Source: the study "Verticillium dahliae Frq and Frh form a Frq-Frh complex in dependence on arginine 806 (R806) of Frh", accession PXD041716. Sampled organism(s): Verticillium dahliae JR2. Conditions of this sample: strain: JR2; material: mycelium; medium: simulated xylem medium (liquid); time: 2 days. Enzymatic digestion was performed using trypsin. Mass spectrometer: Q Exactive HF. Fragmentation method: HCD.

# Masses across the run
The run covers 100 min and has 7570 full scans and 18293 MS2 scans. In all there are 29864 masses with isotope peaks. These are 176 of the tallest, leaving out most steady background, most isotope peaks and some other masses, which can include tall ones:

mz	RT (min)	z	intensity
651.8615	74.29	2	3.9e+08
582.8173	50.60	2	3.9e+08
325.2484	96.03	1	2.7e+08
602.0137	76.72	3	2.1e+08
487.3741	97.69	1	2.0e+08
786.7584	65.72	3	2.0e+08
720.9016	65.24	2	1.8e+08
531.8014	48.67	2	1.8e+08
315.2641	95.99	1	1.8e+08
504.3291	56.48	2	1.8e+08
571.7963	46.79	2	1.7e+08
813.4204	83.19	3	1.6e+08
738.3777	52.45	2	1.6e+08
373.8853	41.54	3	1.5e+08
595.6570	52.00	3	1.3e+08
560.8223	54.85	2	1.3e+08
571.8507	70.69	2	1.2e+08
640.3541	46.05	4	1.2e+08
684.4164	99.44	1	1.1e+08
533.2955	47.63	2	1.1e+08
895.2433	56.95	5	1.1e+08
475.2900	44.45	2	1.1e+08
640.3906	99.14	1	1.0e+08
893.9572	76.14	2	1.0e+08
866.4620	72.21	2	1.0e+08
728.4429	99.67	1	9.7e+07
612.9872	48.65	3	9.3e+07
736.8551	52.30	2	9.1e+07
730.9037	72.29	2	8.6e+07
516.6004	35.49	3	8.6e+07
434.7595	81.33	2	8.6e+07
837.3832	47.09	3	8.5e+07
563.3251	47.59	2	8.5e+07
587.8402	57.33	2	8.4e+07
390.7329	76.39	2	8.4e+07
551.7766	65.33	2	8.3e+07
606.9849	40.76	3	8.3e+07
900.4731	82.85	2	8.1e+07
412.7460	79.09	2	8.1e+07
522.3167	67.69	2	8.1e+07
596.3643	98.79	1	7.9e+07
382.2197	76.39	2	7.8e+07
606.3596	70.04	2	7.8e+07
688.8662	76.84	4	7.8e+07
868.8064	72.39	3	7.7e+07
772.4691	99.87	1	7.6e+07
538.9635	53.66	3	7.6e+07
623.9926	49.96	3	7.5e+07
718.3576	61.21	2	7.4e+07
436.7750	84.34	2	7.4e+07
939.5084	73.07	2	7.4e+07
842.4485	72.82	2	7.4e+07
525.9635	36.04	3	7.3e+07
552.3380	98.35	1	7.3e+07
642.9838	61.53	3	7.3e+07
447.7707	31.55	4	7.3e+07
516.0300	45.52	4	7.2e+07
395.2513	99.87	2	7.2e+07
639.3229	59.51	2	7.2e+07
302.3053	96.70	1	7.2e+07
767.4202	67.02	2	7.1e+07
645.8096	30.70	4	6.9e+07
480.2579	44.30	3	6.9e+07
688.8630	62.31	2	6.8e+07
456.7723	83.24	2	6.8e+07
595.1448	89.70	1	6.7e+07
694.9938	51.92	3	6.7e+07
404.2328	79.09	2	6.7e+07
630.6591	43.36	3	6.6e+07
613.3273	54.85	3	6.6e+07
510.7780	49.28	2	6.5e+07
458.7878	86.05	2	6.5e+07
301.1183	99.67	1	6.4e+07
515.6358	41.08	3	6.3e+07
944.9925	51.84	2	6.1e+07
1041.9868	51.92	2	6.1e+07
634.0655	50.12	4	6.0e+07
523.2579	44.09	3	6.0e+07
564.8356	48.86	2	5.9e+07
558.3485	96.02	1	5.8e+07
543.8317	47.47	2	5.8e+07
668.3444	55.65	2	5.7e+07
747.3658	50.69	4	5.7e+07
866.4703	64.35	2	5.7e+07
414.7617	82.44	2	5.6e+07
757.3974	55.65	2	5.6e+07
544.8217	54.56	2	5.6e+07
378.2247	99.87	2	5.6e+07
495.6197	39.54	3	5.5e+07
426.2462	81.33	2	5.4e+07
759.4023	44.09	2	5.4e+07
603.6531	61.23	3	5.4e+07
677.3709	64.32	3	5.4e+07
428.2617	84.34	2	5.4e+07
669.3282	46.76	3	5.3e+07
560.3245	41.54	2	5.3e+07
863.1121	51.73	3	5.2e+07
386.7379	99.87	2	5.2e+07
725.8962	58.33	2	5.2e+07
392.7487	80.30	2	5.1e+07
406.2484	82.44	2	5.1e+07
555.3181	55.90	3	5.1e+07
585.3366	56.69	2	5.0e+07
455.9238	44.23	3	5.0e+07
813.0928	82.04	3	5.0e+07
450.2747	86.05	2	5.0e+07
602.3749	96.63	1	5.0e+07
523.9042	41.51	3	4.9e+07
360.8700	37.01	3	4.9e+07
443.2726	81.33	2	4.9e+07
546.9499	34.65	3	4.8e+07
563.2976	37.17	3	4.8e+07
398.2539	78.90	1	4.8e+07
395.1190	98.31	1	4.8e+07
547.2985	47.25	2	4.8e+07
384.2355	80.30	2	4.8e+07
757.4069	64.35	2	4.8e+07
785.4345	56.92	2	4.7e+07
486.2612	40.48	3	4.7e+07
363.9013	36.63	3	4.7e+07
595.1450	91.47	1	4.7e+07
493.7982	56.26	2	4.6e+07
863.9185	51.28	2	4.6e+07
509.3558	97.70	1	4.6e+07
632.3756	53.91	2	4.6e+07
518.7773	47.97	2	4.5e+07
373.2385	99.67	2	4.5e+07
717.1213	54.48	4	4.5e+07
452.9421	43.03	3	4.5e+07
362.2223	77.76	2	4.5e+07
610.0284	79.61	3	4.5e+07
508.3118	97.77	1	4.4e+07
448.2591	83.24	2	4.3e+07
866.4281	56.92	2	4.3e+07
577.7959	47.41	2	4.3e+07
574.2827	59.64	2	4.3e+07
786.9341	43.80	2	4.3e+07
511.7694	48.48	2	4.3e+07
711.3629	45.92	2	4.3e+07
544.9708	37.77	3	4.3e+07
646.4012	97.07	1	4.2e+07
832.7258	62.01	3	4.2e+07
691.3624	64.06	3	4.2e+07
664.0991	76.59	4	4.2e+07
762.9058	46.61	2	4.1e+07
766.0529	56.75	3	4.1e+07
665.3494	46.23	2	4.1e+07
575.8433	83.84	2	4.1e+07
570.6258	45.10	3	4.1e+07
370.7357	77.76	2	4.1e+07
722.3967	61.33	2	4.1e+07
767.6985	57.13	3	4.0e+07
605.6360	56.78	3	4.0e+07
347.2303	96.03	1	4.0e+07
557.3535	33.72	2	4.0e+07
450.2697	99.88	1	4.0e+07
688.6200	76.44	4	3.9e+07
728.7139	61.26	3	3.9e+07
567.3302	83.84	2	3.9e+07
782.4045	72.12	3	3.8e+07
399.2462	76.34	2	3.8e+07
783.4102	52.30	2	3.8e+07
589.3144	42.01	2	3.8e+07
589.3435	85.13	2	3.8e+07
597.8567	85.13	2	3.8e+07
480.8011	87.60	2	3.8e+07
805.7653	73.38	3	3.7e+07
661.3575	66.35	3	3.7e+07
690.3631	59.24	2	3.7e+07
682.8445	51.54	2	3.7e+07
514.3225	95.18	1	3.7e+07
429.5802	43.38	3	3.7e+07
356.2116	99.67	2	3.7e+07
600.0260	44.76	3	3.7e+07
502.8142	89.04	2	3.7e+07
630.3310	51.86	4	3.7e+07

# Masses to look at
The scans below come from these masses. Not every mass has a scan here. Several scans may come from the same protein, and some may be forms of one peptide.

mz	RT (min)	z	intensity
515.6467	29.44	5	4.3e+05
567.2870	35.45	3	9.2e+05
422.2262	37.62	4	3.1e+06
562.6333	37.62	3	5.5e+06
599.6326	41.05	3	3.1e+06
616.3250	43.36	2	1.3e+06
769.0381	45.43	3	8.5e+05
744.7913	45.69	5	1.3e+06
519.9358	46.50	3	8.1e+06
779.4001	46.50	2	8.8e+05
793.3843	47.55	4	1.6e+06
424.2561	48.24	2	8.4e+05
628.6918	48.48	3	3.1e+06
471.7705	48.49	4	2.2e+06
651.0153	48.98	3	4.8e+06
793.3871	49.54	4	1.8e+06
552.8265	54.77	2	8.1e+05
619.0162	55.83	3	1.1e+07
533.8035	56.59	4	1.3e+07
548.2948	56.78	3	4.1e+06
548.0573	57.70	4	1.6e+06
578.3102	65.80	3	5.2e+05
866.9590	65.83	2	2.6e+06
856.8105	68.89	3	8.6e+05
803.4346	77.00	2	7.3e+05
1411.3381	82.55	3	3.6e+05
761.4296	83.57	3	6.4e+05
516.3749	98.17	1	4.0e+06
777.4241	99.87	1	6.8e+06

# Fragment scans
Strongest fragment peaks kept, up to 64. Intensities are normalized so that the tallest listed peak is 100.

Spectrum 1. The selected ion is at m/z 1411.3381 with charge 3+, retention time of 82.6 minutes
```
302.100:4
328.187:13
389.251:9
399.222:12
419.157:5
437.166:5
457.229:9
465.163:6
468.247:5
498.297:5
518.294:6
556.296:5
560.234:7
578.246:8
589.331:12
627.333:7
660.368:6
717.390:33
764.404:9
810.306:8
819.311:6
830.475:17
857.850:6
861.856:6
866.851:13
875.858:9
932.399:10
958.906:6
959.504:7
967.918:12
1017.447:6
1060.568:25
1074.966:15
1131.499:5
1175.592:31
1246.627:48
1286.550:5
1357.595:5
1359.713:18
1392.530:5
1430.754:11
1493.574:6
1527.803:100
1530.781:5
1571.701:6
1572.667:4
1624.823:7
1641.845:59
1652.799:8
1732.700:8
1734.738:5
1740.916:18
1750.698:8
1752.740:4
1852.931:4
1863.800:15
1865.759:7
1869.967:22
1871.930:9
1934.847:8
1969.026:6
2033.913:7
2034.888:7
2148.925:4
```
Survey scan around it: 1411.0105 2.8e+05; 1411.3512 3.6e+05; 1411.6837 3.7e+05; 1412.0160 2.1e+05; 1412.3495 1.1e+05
Ranking:
- EGDYIC(+57.02)EC(+57.02)VHETGSLIAVDLVEVNPALADTEIGAAETIR as its M+2 isotope (0.99)
Peak assignments:
b3 302.10
VDL internal 328.19
y3 389.25
IAVD internal 399.22
a4 437.17
DLVE internal 457.23
b4 465.16
PALAD internal 468.25
y4 518.29
b5-H2O 560.23
b5 578.25
y5 589.33
y6 660.37
y7 717.39
y15++ 764.40
b14-H2O++ 810.31
b14++ 819.31
y8 830.48
b15-H2O++ 866.85
b15++ 875.86
b16++ 932.40
b17-H2O++ 958.91
b17++ 967.92
b18++ 1017.45
y10 1060.57
b19++ 1074.97
b20++ 1131.50
y11 1175.59
y12 1246.63
y13 1359.71
b11 1392.53
y14 1430.75
b12 1493.57
y15 1527.80
y16-NH3 1624.82
y16 1641.85
b15-H2O 1732.70
y17 1740.92
b15 1750.70
y18-NH3 1852.93
b16 1863.80
y18 1869.97
y19 1969.03
b18 2033.91
b19 2148.93

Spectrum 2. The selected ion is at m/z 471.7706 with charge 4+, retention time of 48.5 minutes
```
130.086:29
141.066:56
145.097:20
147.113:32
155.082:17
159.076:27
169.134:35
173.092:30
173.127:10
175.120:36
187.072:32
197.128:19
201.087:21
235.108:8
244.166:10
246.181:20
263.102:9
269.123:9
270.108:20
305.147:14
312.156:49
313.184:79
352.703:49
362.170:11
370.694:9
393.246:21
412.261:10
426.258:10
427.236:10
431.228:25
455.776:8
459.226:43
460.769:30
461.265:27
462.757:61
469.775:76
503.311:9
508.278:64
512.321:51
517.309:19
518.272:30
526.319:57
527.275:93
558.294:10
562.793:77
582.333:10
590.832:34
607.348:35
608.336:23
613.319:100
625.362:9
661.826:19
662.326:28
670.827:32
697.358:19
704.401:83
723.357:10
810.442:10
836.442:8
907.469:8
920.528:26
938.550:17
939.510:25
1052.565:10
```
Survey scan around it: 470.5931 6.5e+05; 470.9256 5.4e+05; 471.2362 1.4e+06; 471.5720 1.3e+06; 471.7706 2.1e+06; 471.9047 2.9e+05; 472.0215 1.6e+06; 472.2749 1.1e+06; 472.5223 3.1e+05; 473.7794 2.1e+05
Ranking:
- KLDARPGLSLEPVDFVK (0.99)
Peak assignments:
y1-NH3 130.09
y1 147.11
y3++ 197.13
y2 246.18
PVD internal 312.16
y6++ 352.70
VDF internal 362.17
y3 393.25
b8++ 426.26
PVDF internal 459.23
b9-H2O++ 460.77
b9-NH3++ 461.27
b9++ 469.78
y4 508.28
b10-H2O++ 517.31
b10++ 526.32
PVDFV internal 558.29
b11-NH3++ 582.33
b11++ 590.83
y5 607.35
y6 704.40
b9-H2O 920.53
b9 938.55

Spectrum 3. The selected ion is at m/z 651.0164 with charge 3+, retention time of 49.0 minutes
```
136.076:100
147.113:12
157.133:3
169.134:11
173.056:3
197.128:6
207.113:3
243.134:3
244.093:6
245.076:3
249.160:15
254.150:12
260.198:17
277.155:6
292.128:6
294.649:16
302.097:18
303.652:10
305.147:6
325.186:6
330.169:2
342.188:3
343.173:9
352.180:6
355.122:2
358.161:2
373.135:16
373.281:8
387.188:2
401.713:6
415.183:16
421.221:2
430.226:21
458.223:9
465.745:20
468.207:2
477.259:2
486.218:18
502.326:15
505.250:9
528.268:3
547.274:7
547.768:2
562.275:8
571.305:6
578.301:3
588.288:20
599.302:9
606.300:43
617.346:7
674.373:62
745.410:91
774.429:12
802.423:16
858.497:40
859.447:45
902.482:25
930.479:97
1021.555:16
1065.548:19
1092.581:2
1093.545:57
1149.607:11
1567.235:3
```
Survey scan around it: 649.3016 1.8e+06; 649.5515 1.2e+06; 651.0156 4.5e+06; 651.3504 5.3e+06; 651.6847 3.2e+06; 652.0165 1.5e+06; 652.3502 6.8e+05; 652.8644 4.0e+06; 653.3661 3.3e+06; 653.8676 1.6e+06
Ranking:
- RGQYTPVGAYLAGDEIIK (0.99)
Peak assignments:
Imm-Y 136.08
y1 147.11
PV-CO internal 169.13
GD internal 173.06
PV internal 197.13
EI internal 243.13
AGD internal 244.09
DE internal 245.08
YL-CO internal 249.16
PVG internal 254.15
y2 260.20
YL internal 277.16
QY internal 292.13
b5-H2O++ 294.65
GDE internal 302.10
b5++ 303.65
PVGA internal 325.19
b3 342.19
b6-H2O++ 343.17
b6++ 352.18
DEI internal 358.16
AGDE internal 373.14
y3 373.28
b7++ 401.71
GDEI internal 415.18
b8-H2O++ 421.22
b8++ 430.23
b9++ 465.75
a4 477.26
y4 502.33
b4 505.25
b10++ 547.27
a5 578.30
b5-H2O 588.29
b5 606.30
y5 617.35
y6 674.37
y7 745.41
a7 774.43
b7 802.42
y8 858.50
b8 859.45
a9 902.48
b9 930.48
y9 1021.56
a10 1065.55
y10 1092.58
b10 1093.55
y11 1149.61

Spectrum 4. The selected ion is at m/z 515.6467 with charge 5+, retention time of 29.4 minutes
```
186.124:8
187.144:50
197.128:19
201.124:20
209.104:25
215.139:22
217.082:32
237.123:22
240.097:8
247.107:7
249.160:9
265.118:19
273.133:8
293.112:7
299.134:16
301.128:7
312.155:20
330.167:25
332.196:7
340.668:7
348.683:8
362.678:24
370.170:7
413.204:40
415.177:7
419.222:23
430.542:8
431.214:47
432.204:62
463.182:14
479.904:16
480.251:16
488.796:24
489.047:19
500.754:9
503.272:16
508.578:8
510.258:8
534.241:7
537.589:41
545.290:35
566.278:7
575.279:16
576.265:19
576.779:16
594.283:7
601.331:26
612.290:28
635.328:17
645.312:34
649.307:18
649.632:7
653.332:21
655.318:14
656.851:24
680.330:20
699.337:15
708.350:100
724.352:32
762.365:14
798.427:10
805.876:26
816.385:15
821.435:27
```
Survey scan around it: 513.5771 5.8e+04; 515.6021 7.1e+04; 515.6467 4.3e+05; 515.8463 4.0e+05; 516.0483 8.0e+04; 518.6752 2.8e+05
Ranking:
- TDLTYEQLSSFHAQHYHPSNAK (0.99)
Peak assignments:
y2-NH3 201.12
b2 217.08
PSN internal 299.13
b3-H2O 312.16
b3 330.17
y3 332.20
PSNA internal 370.17
b4-H2O 413.20
y4 419.22
y11+++ 430.54
b4 431.21
y13+++ 508.58
y14+++ 537.59
y15+++ 575.28
b5-H2O 576.27
y10++ 576.78
b5 594.28
y6-H2O 635.33
y11++ 645.31
y6 653.33
y13++ 762.37
y14++ 805.88
y7 816.39

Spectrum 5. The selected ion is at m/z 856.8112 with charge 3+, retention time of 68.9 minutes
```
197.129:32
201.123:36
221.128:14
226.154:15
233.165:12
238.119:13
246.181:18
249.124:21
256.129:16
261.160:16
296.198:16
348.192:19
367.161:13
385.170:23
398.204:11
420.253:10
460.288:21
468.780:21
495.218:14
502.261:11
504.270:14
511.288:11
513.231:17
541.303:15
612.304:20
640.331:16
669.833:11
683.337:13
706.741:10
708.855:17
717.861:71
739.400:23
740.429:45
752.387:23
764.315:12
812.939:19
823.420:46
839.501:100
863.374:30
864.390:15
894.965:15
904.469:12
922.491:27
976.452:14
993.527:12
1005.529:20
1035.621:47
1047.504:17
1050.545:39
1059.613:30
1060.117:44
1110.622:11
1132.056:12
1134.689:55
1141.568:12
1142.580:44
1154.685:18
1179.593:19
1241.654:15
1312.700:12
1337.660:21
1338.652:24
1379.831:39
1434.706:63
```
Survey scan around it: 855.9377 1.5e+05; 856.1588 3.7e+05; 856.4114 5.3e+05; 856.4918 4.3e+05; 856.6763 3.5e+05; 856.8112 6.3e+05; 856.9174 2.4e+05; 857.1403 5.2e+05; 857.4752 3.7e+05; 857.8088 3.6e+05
Ranking:
- (+57.02)-KLAIAADVPVVPGTEGAVATFEEVK (0.10)
- K(+57.02)LAIAADVPVVPGTEGAVATFEEVK (0.10)
- KLAIAAD(+57.02)VPVVPGTEGAVATFEEVK (0.05)
The fragments leave the site open.
Peak assignments for the leading candidate:
VP internal 197.13
TF-CO internal 221.13
b4-H2O++ 233.17
PGT-H2O internal 238.12
y2 246.18
TF internal 249.12
PGT internal 256.13
VPV internal 296.20
PGTE internal 385.17
b8++ 420.25
b9++ 468.78
y4 504.27
PGTEGA internal 513.23
y14-H2O++ 708.86
y14++ 717.86
b7 740.43
y6 752.39
y7 823.42
b8 839.50
y8 922.49
y9 993.53
b10 1035.62
y10 1050.55
b11 1134.69
y11 1179.59
y13 1337.66
y13 iso1 1338.65
y14 1434.71

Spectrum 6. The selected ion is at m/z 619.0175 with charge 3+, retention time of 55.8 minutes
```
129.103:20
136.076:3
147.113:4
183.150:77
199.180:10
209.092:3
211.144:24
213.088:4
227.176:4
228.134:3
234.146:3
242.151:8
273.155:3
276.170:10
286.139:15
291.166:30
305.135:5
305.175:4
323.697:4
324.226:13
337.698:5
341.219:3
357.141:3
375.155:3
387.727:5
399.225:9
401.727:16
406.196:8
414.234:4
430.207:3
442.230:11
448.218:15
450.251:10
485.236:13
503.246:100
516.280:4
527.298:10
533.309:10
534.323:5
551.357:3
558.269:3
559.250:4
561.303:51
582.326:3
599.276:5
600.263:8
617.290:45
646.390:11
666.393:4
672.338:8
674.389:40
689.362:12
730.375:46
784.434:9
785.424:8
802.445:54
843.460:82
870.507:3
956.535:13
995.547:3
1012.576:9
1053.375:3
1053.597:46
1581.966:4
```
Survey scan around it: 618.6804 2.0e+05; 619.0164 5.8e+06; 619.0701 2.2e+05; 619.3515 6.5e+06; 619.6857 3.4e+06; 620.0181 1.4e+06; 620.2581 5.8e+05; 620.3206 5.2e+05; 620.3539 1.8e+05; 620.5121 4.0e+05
Ranking:
- FKGDIIQPILLNPDGSK (0.99)
Peak assignments:
y1-H2O 129.10
y1 147.11
PI-CO internal 183.15
II-CO internal 199.18
PI internal 211.14
PD internal 213.09
II internal 227.18
LN internal 228.13
y2 234.15
IQ internal 242.15
y3-H2O 273.16
b2 276.17
GDI internal 286.14
y3 291.17
PIL internal 324.23
b6++ 337.70
LLN internal 341.22
PDGS internal 357.14
GDII internal 399.23
b7++ 401.73
y4 406.20
KGDI internal 414.23
b4-H2O 430.21
b4 448.22
b8++ 450.25
y5-H2O 485.24
y5 503.25
y10++ 527.30
a5 533.31
PILLN internal 551.36
b5 561.30
y11-H2O++ 582.33
y6-H2O 599.28
y6-NH3 600.26
y6 617.29
a6 646.39
b6 674.39
y7 730.38
b7-H2O 784.43
b7-NH3 785.42
b7 802.45
y8 843.46
y9 956.54
b9-NH3 995.55
b9 1012.58
y10 1053.60

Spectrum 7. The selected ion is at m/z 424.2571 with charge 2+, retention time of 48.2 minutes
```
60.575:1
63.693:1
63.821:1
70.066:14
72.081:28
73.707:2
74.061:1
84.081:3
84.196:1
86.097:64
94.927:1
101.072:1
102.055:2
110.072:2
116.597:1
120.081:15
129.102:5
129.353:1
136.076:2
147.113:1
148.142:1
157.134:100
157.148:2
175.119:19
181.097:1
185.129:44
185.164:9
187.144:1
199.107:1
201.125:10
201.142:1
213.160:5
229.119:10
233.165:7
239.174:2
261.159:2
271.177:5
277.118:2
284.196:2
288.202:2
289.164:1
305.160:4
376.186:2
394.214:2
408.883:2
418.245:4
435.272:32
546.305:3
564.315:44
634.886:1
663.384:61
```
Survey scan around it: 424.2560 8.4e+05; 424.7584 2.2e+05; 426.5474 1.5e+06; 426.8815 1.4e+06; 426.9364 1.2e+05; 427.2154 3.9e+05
Ranking:
- ALVEFRI (0.90)
Peak assignments:
Imm-V 72.08
Imm-L/I 86.10
Imm-E 102.06
Imm-F 120.08
a2 157.13
b2 185.13
LV-CO internal 185.16
VE-CO internal 201.13
LV internal 213.16
VE internal 229.12
y2-NH3 271.18
EF internal 277.12
b3 284.20
y2 288.20
VEF internal 376.19
y3-NH3 418.25
y3 435.27
y4-H2O 546.31
y4 564.32
y5 663.38

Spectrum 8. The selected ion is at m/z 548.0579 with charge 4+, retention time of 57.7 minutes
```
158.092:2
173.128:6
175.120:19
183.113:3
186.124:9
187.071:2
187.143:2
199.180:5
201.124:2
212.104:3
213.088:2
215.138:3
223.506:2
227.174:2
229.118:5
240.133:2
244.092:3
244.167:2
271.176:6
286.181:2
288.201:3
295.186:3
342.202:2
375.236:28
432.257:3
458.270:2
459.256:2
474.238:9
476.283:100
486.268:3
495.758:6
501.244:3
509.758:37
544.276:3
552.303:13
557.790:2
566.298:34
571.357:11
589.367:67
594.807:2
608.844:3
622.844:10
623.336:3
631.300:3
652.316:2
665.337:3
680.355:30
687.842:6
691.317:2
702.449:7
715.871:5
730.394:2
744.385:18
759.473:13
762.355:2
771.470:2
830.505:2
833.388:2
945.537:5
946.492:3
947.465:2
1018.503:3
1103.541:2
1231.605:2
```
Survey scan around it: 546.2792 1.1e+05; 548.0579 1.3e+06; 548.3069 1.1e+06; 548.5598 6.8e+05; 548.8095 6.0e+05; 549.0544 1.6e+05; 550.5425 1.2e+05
Ranking:
- (+57.02)-KAGVDHGPQALIDAGLLTSLR (0.70)
- K(+57.02)AGVDHGPQALIDAGLLTSLR (0.10)
The fragments leave the site open.
Peak assignments for the leading candidate:
y1-NH3 158.09
SL-CO internal 173.13
y1 175.12
SL-H2O internal 183.11
b1 186.12
DA internal 187.07
LT-CO internal 187.14
LI-CO internal 199.18
SL internal 201.12
LT internal 215.14
LI internal 227.17
ID internal 229.12
b2-NH3 240.13
DAG internal 244.09
y2-NH3 271.18
y5-H2O++ 286.18
y2 288.20
y5++ 295.19
LID internal 342.20
y3 375.24
y4-H2O 458.27
y4-NH3 459.26
b9++ 474.24
y4 476.28
b10-NH3++ 501.24
b10++ 509.76
b11-NH3++ 557.79
b11++ 566.30
y5-H2O 571.36
y5 589.37
b12++ 622.84
b6 665.34
b13++ 680.36
y6 702.45
b14++ 715.87
b15++ 744.39
y7 759.47
y8 830.51
y9 945.54
b9 947.47
b10 1018.50

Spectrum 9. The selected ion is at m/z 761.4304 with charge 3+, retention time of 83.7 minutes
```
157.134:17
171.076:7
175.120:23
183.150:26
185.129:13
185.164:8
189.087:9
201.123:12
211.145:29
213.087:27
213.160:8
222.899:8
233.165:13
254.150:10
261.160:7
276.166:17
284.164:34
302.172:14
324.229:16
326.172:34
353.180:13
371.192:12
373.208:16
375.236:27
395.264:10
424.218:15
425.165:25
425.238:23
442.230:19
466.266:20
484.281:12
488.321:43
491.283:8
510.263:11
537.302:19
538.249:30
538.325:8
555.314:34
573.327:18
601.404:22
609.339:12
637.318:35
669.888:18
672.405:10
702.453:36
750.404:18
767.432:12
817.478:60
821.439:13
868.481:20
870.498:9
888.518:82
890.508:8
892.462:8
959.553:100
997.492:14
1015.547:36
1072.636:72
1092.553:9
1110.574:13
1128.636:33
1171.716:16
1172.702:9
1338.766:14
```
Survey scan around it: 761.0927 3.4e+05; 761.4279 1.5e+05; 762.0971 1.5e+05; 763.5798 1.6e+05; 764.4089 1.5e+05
Ranking:
- TSLASIPDPDLVLAADTIIVTR as its M+1 isotope (0.99)
Peak assignments:
LA-CO internal 157.13
b2-H2O 171.08
y1 175.12
IP-CO internal 183.15
LA internal 185.13
LV-CO internal 185.16
b2 189.09
SL internal 201.12
IP internal 211.15
PD internal 213.09
LV internal 213.16
y2 276.17
b3-H2O 284.16
b3 302.17
IPD internal 326.17
LAAD internal 371.19
b4 373.21
y3 375.24
PDPD internal 425.17
PDLV internal 425.24
b5-H2O 442.23
y4 488.32
PDPDL internal 538.25
PDLVL internal 538.33
b6-H2O 555.31
b6 573.33
y5 601.40
PDPDLV internal 637.32
y6 702.45
y7 817.48
y8-H2O 870.50
y8 888.52
y9 959.55
b10 997.49
y10 1072.64
b11-H2O 1092.55
b11 1110.57
y11 1171.72

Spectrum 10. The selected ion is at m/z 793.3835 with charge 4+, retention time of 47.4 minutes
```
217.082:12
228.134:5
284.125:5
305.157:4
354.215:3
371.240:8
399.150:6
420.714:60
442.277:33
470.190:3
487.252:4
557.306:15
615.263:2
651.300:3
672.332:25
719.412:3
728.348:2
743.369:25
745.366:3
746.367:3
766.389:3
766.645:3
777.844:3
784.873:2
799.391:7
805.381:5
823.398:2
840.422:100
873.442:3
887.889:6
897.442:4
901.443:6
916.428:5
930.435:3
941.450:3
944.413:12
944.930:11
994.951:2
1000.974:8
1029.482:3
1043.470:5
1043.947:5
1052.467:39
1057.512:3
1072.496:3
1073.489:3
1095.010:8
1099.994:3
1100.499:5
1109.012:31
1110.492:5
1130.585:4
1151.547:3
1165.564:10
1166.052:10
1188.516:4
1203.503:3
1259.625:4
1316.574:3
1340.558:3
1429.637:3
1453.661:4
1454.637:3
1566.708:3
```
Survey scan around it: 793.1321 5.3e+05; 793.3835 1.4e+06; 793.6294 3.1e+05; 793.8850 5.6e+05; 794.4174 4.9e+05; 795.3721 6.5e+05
Ranking:
- SELGYTLHGDDK(+58.01)VHSYEDIIPADDAPVR (0.35)
Peak assignments:
b2 217.08
PAD internal 284.13
y3-NH3 354.22
y3 371.24
PADD internal 399.15
y8++ 420.71
y4 442.28
PADDA internal 470.19
y5 557.31
b6 651.30
y6 672.33
b13-H2O++ 728.35
y7 743.37
b7-H2O 746.37
y8-NH3 823.40
y8 840.42
a8 873.44
b8 901.44
b18-H2O++ 1043.95
b10 1073.49
b19-H2O++ 1100.50
b20++ 1166.05
b11 1188.52

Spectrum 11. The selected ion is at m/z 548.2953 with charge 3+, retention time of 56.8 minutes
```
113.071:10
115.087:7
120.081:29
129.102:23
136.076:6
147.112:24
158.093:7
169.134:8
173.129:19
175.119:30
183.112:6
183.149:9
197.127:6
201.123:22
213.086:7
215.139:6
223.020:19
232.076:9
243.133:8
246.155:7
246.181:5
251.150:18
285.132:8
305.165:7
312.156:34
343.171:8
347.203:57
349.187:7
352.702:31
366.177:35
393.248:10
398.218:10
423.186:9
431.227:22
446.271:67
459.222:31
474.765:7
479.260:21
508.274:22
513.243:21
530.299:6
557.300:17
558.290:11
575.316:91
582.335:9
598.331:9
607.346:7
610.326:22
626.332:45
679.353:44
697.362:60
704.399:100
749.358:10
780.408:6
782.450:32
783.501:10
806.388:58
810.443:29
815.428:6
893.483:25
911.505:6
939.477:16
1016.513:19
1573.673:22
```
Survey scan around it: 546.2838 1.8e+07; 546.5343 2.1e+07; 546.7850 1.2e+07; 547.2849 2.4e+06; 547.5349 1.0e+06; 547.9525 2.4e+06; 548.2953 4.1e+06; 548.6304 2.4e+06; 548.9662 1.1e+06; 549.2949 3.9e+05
Against scan 2, this peptide measures about 241.19 Da lighter. Shared peaks include that scan's y1, y2, y3, y3++, y4, y5, y6 and y6++. Shifted by that mass, divided by the ion's charge: that scan's b9 to 697.36 (b7 here), b9++ to 349.19 (b7++ here).
Ranking:
- DARPGLSLEPVDFVK (0.99)
Peak assignments:
Imm-F 120.08
y1-H2O 129.10
y1 147.11
y3++ 197.13
y2 246.18
PVD internal 312.16
b3 343.17
b7++ 349.19
y6++ 352.70
y3 393.25
PVDF internal 459.22
y4 508.27
PVDFV internal 558.29
a6 582.34
y5 607.35
b6 610.33
b7-H2O 679.35
b7 697.36
y6 704.40
a8 782.45
b8 810.44
y7-H2O 815.43
b9 939.48
y9-NH3 1016.51

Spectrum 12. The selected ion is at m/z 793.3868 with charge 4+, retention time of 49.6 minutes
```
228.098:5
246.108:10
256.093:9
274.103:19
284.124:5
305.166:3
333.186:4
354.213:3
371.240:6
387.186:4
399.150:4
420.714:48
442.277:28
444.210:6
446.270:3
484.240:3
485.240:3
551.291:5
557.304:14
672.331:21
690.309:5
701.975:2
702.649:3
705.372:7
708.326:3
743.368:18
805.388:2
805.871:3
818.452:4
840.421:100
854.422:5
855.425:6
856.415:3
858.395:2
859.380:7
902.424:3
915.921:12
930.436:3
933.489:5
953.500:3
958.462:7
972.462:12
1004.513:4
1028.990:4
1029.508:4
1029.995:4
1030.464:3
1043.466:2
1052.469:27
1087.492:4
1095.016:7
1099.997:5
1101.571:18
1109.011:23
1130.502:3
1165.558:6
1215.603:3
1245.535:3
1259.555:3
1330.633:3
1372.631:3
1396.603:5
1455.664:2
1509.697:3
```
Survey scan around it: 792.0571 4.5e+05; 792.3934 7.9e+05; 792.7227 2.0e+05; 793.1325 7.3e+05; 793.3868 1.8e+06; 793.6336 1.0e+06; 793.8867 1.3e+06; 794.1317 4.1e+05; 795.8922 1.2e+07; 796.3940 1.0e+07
Ranking:
- SELGYTLHGDDK(+58.01)VHSYEDIIPADDAPVR (0.35)
Peak assignments:
PAD internal 284.12
y3-NH3 354.21
y3 371.24
b4 387.19
PADD internal 399.15
y8++ 420.71
y4 442.28
y5 557.30
y6 672.33
y7 743.37
b14++ 805.87
y8 840.42
y9 953.50
b9 958.46
b13-H2O 1455.66

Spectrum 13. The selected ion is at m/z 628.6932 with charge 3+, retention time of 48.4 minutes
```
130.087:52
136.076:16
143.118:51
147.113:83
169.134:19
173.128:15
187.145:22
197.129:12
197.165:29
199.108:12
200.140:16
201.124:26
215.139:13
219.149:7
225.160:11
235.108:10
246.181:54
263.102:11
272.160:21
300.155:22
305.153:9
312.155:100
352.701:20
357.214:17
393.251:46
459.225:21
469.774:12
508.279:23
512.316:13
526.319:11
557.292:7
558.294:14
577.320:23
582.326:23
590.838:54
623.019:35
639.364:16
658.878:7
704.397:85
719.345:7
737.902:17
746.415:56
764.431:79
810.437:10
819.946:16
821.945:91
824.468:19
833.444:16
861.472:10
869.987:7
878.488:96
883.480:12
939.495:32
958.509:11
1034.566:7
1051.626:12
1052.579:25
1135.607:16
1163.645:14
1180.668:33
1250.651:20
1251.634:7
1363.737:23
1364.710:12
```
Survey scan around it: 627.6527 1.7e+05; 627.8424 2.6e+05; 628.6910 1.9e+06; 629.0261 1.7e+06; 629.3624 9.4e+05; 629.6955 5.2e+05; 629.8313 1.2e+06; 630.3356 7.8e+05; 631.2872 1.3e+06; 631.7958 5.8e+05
The same neutral mass as scan 2, in a different charge state and at about the same time. The peaks in common include that scan's b11++, y1, y2, y3, y3++, y4, y6 and y6++.
Ranking:
- KLDARPGLSLEPVDFVK (0.99)
Peak assignments:
y1-NH3 130.09
y1 147.11
LS-CO internal 173.13
y3++ 197.13
LS internal 201.12
b2-NH3 225.16
DF-CO internal 235.11
y2 246.18
DF internal 263.10
LDA internal 300.16
PVD internal 312.16
y6++ 352.70
b3 357.21
y3 393.25
PVDF internal 459.23
b9++ 469.77
y4 508.28
b10++ 526.32
PVDFV internal 558.29
b11-NH3++ 582.33
b11++ 590.84
precursor-NH3+++ 623.02
b12++ 639.36
y6 704.40
b14-NH3++ 737.90
b14++ 746.42
y14++ 764.43
b15++ 819.95
y15++ 821.95
y7 833.44
y16++ 878.49
b10 1051.63
b11-NH3 1163.65
b11 1180.67

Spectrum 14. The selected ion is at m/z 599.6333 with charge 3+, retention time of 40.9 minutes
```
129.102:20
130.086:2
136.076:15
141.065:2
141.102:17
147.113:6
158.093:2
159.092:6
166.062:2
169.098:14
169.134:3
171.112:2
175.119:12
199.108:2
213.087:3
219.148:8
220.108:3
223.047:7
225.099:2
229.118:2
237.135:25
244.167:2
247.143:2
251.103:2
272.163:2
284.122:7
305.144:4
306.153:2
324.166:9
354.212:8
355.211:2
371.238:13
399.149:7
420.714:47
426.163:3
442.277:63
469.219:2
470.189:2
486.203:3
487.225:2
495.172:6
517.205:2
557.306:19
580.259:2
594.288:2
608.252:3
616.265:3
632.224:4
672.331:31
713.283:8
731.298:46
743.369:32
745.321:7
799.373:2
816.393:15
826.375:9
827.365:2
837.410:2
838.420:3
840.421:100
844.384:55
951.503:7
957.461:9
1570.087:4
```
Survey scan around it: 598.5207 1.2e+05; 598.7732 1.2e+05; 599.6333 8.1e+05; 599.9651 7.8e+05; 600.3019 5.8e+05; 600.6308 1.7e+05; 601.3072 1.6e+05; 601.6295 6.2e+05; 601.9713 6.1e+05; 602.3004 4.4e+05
Ranking:
- VHSYEDIIPADDAPVR (0.99)
Peak assignments:
Imm-Y 136.08
PA-CO internal 141.10
y1-NH3 158.09
PA internal 169.10
y1 175.12
HS internal 225.10
DI internal 229.12
b2 237.14
SY internal 251.10
PAD internal 284.12
b3-H2O 306.15
b3 324.17
y3-NH3 354.21
y3 371.24
PADD internal 399.15
y8++ 420.71
y4 442.28
b4-H2O 469.22
PADDA internal 470.19
b4 487.23
SYED internal 495.17
HSYE internal 517.21
y5 557.31
y6 672.33
b6-H2O 713.28
b6 731.30
y7 743.37
a7 816.39
b7-H2O 826.38
y8 840.42
b7 844.38
b8 957.46

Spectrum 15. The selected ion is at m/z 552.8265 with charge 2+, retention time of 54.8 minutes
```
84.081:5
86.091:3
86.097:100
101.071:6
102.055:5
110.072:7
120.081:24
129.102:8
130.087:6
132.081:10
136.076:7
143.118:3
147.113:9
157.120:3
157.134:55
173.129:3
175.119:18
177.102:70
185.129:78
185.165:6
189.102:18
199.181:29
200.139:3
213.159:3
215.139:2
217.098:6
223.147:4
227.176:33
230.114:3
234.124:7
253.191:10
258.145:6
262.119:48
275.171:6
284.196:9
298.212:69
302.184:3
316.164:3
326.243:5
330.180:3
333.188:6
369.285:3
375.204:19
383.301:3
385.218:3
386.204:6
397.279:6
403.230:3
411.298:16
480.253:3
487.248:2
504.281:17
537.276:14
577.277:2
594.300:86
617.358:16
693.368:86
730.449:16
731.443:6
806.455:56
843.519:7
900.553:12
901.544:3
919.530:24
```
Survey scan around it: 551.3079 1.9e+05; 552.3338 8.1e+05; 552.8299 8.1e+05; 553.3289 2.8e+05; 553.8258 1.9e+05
Ranking:
- (+57.02)-FGLLLTQQK (0.85)
Peak assignments:
Imm-K-NH3 84.08
Imm-L/I 86.10
Imm-Q 101.07
Imm-F 120.08
y1-H2O 129.10
y1-NH3 130.09
y1 147.11
a1 177.10
a2 234.12
y2-NH3 258.15
b2 262.12
y2 275.17
GLL internal 284.20
b3 375.20
y3-H2O 385.22
y3-NH3 386.20
GLLL internal 397.28
y3 403.23
y4-NH3 487.25
y4 504.28
y5 617.36
y6 730.45
y7 843.52
y8 900.55

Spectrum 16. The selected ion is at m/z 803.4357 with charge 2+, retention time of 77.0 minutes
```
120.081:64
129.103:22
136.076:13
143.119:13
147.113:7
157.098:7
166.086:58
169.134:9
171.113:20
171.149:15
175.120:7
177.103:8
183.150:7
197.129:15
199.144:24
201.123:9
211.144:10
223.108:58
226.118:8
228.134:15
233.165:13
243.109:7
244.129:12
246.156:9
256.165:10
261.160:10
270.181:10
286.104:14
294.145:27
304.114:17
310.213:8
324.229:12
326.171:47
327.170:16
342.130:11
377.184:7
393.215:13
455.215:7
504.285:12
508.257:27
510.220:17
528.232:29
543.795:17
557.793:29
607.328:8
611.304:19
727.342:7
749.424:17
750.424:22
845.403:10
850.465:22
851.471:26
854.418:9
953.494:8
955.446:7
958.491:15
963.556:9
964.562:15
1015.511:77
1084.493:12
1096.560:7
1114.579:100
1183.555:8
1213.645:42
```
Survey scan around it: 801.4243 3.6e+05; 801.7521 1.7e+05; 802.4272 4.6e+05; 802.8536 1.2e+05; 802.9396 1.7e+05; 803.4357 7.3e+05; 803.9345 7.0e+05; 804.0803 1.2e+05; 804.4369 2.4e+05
Ranking:
- FLDKPEDIGVVVAGF (0.99)
Peak assignments:
Imm-F 120.08
GV-CO internal 129.10
IG-CO internal 143.12
GV internal 157.10
y1 166.09
IG internal 171.11
VV-CO internal 171.15
VV internal 199.14
y2 223.11
VAG internal 228.13
a2 233.17
DK internal 244.13
GVV internal 256.17
b2 261.16
IGV internal 270.18
y3 294.15
PED internal 342.13
y4 393.22
PEDI internal 455.22
b4 504.29
b9++ 508.26
b10++ 557.79
b11++ 607.33
PEDIGV internal 611.30
b7 845.40
b8 958.49
b9 1015.51
b10-H2O 1096.56
b10 1114.58
b11 1213.65

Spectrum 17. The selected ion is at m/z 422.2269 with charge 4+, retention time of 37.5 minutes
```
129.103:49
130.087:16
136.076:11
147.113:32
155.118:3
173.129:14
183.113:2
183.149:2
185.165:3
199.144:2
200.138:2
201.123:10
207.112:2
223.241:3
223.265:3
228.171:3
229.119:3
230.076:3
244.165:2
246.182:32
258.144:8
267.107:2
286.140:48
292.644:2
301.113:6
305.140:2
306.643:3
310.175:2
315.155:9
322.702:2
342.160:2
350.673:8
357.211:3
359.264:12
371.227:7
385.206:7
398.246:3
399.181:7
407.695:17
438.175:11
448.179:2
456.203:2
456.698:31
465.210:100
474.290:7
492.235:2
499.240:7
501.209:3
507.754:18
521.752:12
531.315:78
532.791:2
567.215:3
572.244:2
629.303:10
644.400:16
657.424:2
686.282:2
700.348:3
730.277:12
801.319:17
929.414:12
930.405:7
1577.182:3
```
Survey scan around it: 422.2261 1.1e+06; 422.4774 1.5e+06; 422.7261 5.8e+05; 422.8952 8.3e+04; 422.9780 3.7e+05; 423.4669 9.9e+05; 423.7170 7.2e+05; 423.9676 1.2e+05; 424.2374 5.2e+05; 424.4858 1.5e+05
Ranking:
- KAYEHANDLLGDIVK (0.99)
Peak assignments:
y1-H2O 129.10
y1-NH3 130.09
Imm-Y 136.08
y1 147.11
b2-NH3 183.11
b2 200.14
DL-CO internal 201.12
y2-H2O 228.17
DL internal 229.12
ND internal 230.08
y2 246.18
EH internal 267.11
LGD internal 286.14
AND internal 301.11
b5-NH3++ 306.64
b5++ 315.16
y6++ 322.70
b6-NH3++ 342.16
b6++ 350.67
y3 359.26
GDIV internal 385.21
b7-NH3++ 399.18
b7++ 407.70
HAND internal 438.18
b8-H2O++ 456.20
b8-NH3++ 456.70
b8++ 465.21
y4 474.29
AYEH internal 501.21
b9++ 521.75
y5 531.32
b5 629.30
y6 644.40
b6 700.35
b8 929.41

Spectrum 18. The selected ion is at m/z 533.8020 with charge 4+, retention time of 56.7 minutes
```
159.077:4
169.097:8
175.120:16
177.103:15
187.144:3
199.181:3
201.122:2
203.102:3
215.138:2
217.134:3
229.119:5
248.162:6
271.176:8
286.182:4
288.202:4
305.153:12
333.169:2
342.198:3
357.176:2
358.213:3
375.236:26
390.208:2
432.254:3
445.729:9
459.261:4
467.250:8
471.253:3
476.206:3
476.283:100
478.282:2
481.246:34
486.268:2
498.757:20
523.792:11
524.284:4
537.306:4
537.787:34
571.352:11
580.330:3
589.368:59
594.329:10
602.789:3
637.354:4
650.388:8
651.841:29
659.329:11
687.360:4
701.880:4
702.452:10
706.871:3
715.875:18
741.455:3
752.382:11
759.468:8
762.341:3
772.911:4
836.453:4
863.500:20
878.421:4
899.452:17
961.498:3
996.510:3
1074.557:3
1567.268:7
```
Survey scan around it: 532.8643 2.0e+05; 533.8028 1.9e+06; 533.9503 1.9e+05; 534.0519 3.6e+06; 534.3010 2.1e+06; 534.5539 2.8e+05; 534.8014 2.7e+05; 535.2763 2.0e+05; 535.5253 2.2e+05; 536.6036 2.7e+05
Ranking:
- KAGVDHGPQALIDAGLLTSLR (0.99)
Peak assignments:
y1 175.12
LT-CO internal 187.14
SL internal 201.12
LT internal 215.14
ID internal 229.12
y2-NH3 271.18
y5-H2O++ 286.18
y2 288.20
b7++ 333.17
IDAG internal 357.18
y3-NH3 358.21
y3 375.24
b9++ 445.73
y4-NH3 459.26
b5 471.25
y4 476.28
b10++ 481.25
b11++ 537.79
y5-H2O 571.35
y5 589.37
b12++ 594.33
b13++ 651.84
b14++ 687.36
y6 702.45
b15-H2O++ 706.87
b15++ 715.88
y7-H2O 741.46
y7 759.47
b10 961.50
b11 1074.56

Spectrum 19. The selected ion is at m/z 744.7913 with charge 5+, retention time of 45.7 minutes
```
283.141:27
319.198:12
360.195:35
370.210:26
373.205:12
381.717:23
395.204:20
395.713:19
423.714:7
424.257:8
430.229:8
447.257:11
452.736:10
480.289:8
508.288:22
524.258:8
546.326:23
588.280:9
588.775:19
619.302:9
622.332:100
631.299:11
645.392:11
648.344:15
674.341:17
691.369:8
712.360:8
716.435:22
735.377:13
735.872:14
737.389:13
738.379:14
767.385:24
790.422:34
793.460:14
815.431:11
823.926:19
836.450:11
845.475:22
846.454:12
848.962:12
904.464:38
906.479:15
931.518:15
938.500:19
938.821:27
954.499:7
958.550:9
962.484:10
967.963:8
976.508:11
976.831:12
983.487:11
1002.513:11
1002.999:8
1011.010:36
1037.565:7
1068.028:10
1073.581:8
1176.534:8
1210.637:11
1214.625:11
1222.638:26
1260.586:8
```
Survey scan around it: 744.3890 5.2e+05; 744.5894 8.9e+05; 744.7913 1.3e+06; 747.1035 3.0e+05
Ranking:
- GSIHINPANPSGKPVINPNYLGHEHDIEAVVQTAK as its M+3 isotope (0.99)
Peak assignments:
NPA internal 283.14
y3 319.20
b7++ 360.20
PSGK internal 370.21
b4 395.20
b8++ 395.71
PVIN internal 424.26
y4-NH3 430.23
y4 447.26
b9++ 452.74
b5 508.29
y5 546.33
b6 622.33
y6 645.39
y18+++ 674.34
y19+++ 712.36
y7 716.44
y14++ 767.39
b8 790.42
y22+++ 815.43
y15++ 823.93
y8 845.48
b17++ 848.96
b9 904.46
y26+++ 938.50
b19++ 954.50
y9 958.55
y17++ 962.48
y27+++ 976.51
y18++ 1011.01
y19++ 1068.03
y10 1073.58
y11 1210.64
y22++ 1222.64

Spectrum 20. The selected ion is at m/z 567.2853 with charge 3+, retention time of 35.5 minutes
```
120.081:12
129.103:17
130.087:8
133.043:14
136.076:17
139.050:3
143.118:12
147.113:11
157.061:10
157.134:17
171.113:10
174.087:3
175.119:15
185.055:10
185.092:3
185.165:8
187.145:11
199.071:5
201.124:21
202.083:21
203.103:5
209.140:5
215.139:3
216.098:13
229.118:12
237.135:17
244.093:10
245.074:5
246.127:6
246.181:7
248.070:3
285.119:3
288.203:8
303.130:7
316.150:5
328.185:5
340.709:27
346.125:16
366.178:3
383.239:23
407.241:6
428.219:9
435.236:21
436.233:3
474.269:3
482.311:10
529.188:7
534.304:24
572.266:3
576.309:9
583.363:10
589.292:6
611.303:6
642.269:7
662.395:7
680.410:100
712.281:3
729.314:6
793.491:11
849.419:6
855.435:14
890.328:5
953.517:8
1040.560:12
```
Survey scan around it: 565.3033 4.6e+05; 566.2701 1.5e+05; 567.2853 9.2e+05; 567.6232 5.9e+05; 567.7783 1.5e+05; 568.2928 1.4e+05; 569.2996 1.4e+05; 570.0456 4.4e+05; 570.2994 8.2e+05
Ranking:
- SNTEDLSC(+57.02)LPTVHVK (0.99)
Peak assignments:
y1-H2O 129.10
y1-NH3 130.09
Imm-C(cam) 133.04
y1 147.11
a2 174.09
b2-NH3 185.06
LS internal 201.12
b2 202.08
VH-CO internal 209.14
NT internal 216.10
DL internal 229.12
VH internal 237.14
y2 246.18
SC(+57.02) internal 248.07
b3-H2O 285.12
b3 303.13
DLS internal 316.15
y6++ 340.71
TED internal 346.13
y3 383.24
PTVH internal 435.24
y4 482.31
b5-H2O 529.19
PTVHV internal 534.30
y5 583.36
b6-H2O 642.27
y6-H2O 662.40
y6 680.41
b7-H2O 729.31
y7 793.49
b8-NH3 890.33
y8 953.52
y9 1040.56

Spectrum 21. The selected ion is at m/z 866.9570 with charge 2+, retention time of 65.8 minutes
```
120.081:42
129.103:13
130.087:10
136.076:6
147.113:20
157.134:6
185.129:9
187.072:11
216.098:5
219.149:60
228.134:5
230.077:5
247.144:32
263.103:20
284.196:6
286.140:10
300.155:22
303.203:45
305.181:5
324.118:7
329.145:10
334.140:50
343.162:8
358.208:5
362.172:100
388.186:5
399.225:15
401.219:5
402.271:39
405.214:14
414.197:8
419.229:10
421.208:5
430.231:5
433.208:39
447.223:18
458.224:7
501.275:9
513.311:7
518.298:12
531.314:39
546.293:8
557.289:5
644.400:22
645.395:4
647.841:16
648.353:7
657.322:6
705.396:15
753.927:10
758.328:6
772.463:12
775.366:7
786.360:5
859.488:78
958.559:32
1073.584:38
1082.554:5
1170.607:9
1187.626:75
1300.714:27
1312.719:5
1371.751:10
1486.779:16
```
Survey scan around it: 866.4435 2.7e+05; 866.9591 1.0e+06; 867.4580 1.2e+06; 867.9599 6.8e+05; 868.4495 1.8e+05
Ranking:
- VFDALNDVSQIEVGVK (0.99)
Peak assignments:
Imm-F 120.08
y1-H2O 129.10
y1-NH3 130.09
y1 147.11
AL-CO internal 157.13
AL internal 185.13
DA internal 187.07
SQ internal 216.10
a2 219.15
LN internal 228.13
ND internal 230.08
b2 247.14
FD internal 263.10
EVG internal 286.14
DAL internal 300.16
y3 303.20
NDV internal 329.15
FDA internal 334.14
LND internal 343.16
b3 362.17
IEVG internal 399.23
y4 402.27
a4 405.21
DALN internal 414.20
b4 433.21
FDAL internal 447.22
SQIE internal 458.22
a5 518.30
y5 531.31
b5 546.29
y6 644.40
y7 772.46
b7 775.37
y8 859.49
y9 958.56
y10 1073.58
y11-NH3 1170.61
y11 1187.63
y12 1300.71
y13 1371.75
y14 1486.78

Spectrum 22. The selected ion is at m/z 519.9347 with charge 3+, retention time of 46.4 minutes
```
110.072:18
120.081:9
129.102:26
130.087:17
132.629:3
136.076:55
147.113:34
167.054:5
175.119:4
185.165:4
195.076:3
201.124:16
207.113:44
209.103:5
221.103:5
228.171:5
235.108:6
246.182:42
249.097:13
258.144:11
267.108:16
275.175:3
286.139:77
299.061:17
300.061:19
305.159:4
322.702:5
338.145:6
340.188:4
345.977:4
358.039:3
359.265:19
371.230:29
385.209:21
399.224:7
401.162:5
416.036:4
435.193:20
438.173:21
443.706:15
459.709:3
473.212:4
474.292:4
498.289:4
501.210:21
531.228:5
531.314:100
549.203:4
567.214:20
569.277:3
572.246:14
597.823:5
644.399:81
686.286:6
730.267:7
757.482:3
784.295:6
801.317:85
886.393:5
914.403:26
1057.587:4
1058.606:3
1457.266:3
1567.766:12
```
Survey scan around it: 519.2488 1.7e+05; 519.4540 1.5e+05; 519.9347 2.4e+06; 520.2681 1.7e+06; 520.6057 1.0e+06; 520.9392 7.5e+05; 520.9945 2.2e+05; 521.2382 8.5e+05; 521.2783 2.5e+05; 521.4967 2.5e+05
Compared with scan 17, the neutral mass is about 128.10 Da lighter. Shared peaks include scan 17's y1, y2, y3, y4, y5, y6 and y6++. Shifted by that mass, divided by the ion's charge: that scan's b5 to 501.21 (b4 here), b6 to 572.25 (b5 here), b8 to 801.32 (b7 here), b8++ to 401.16 (b7++ here).
Ranking:
- AYEHANDLLGDIVK (0.99)
Peak assignments:
Imm-H 110.07
y1-H2O 129.10
y1-NH3 130.09
Imm-Y 136.08
y1 147.11
a2 207.11
HA internal 209.10
y2-H2O 228.17
b2 235.11
y2 246.18
EH-H2O internal 249.10
EH internal 267.11
LGD internal 286.14
y6++ 322.70
EHA internal 338.15
y3 359.27
GDIV internal 385.21
DLLG internal 399.22
b7++ 401.16
HAND internal 438.17
a4 473.21
y4 474.29
b4 501.21
y5 531.31
b5 572.25
y11++ 597.82
y6 644.40
b6 686.29
y7 757.48
b7-NH3 784.30
b7 801.32
b8 914.40
y10 1057.59

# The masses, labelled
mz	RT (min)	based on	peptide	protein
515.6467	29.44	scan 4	TDLTYEQLSSFHAQHYHPSNAK	Presequence protease, mitochondrial (A0A2J8DGR9)
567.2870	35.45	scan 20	SNTEDLSC(+57.02)LPTVHVK	Presequence protease, mitochondrial (A0A2J8DGR9)
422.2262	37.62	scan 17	KAYEHANDLLGDIVK	Pyruvate carboxylase (A0AA45AGV3)
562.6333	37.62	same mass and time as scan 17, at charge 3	KAYEHANDLLGDIVK	Pyruvate carboxylase (A0AA45AGV3)
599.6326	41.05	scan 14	VHSYEDIIPADDAPVR	Arginase (A0AA44WH81)
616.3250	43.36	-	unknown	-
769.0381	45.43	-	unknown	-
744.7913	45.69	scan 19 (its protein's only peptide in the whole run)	GSIHINPANPSGKPVINPNYLGHEHDIEAVVQTAK as its M+3 isotope	Glucose-methanol-choline oxidoreductase N-terminal domain-containing protein (A0AA44WIA3) (rests on one peptide)
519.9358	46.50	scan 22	AYEHANDLLGDIVK	Pyruvate carboxylase (A0AA45AGV3)
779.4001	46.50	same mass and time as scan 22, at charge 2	AYEHANDLLGDIVK	Pyruvate carboxylase (A0AA45AGV3)
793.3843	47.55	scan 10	SELGYTLHGDDK(+58.01)VHSYEDIIPADDAPVR (only a guess)	Arginase (A0AA44WH81), if the peptide is right
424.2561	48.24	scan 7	ALVEFRI	Pyruvate carboxylase (A0AA45AGV3)
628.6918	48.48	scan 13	KLDARPGLSLEPVDFVK	Pyruvate carboxylase (A0AA45AGV3)
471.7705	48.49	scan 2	KLDARPGLSLEPVDFVK	Pyruvate carboxylase (A0AA45AGV3)
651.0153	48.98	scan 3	RGQYTPVGAYLAGDEIIK	Pyruvate carboxylase (A0AA45AGV3)
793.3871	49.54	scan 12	SELGYTLHGDDK(+58.01)VHSYEDIIPADDAPVR (only a guess)	Arginase (A0AA44WH81), if the peptide is right
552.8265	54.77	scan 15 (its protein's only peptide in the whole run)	(+57.02)-FGLLLTQQK	H/ACA ribonucleoprotein complex subunit NOP10 (A0AA44WIN9) (rests on one peptide)
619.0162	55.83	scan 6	FKGDIIQPILLNPDGSK	Pyruvate carboxylase (A0AA45AGV3)
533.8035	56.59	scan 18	KAGVDHGPQALIDAGLLTSLR	Arginase (A0AA44WH81)
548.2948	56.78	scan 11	DARPGLSLEPVDFVK	Pyruvate carboxylase (A0AA45AGV3)
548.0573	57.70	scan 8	(+57.02)-KAGVDHGPQALIDAGLLTSLR (site uncertain)	Arginase (A0AA44WH81)
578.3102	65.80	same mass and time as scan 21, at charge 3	VFDALNDVSQIEVGVK	Pyruvate carboxylase (A0AA45AGV3)
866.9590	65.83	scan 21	VFDALNDVSQIEVGVK	Pyruvate carboxylase (A0AA45AGV3)
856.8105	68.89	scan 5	(+57.02)-KLAIAADVPVVPGTEGAVATFEEVK (only a guess)	Pyruvate carboxylase (A0AA45AGV3), if the peptide is right
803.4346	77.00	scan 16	FLDKPEDIGVVVAGF	Arginase (A0AA44WH81)
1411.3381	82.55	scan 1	EGDYIC(+57.02)EC(+57.02)VHETGSLIAVDLVEVNPALADTEIGAAETIR as its M+2 isotope	Arginase (A0AA44WH81)
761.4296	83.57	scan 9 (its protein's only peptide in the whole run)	TSLASIPDPDLVLAADTIIVTR as its M+1 isotope	Maf-like protein (A0A2J8EQS5) (rests on one peptide)
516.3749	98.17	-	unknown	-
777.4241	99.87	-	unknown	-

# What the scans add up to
- Scans 1, 8, 14, 16 and 18: 4 peptides of Arginase (BJF96_g5754, A0AA44WH81). These scans cover residues 12-26, 32-52, 65-80 and 274-312 of its 327 residues. Scans 10 and 12 may belong here too.
- Scans 2, 3, 6, 7, 11, 13, 17, 21 and 22: 8 peptides of Pyruvate carboxylase (BJF96_g10125, A0AA45AGV3). These scans cover residues 89-106, 448-454, 525-541, 687-702, 903-917 and 984-1000 of its 1192 residues. Scan 5 may belong here too.
- Scans 4 and 20: 2 peptides of Presequence protease, mitochondrial (BJF96_g1288, A0A2J8DGR9). These scans cover residues 235-256 and 546-560 of its 1020 residues.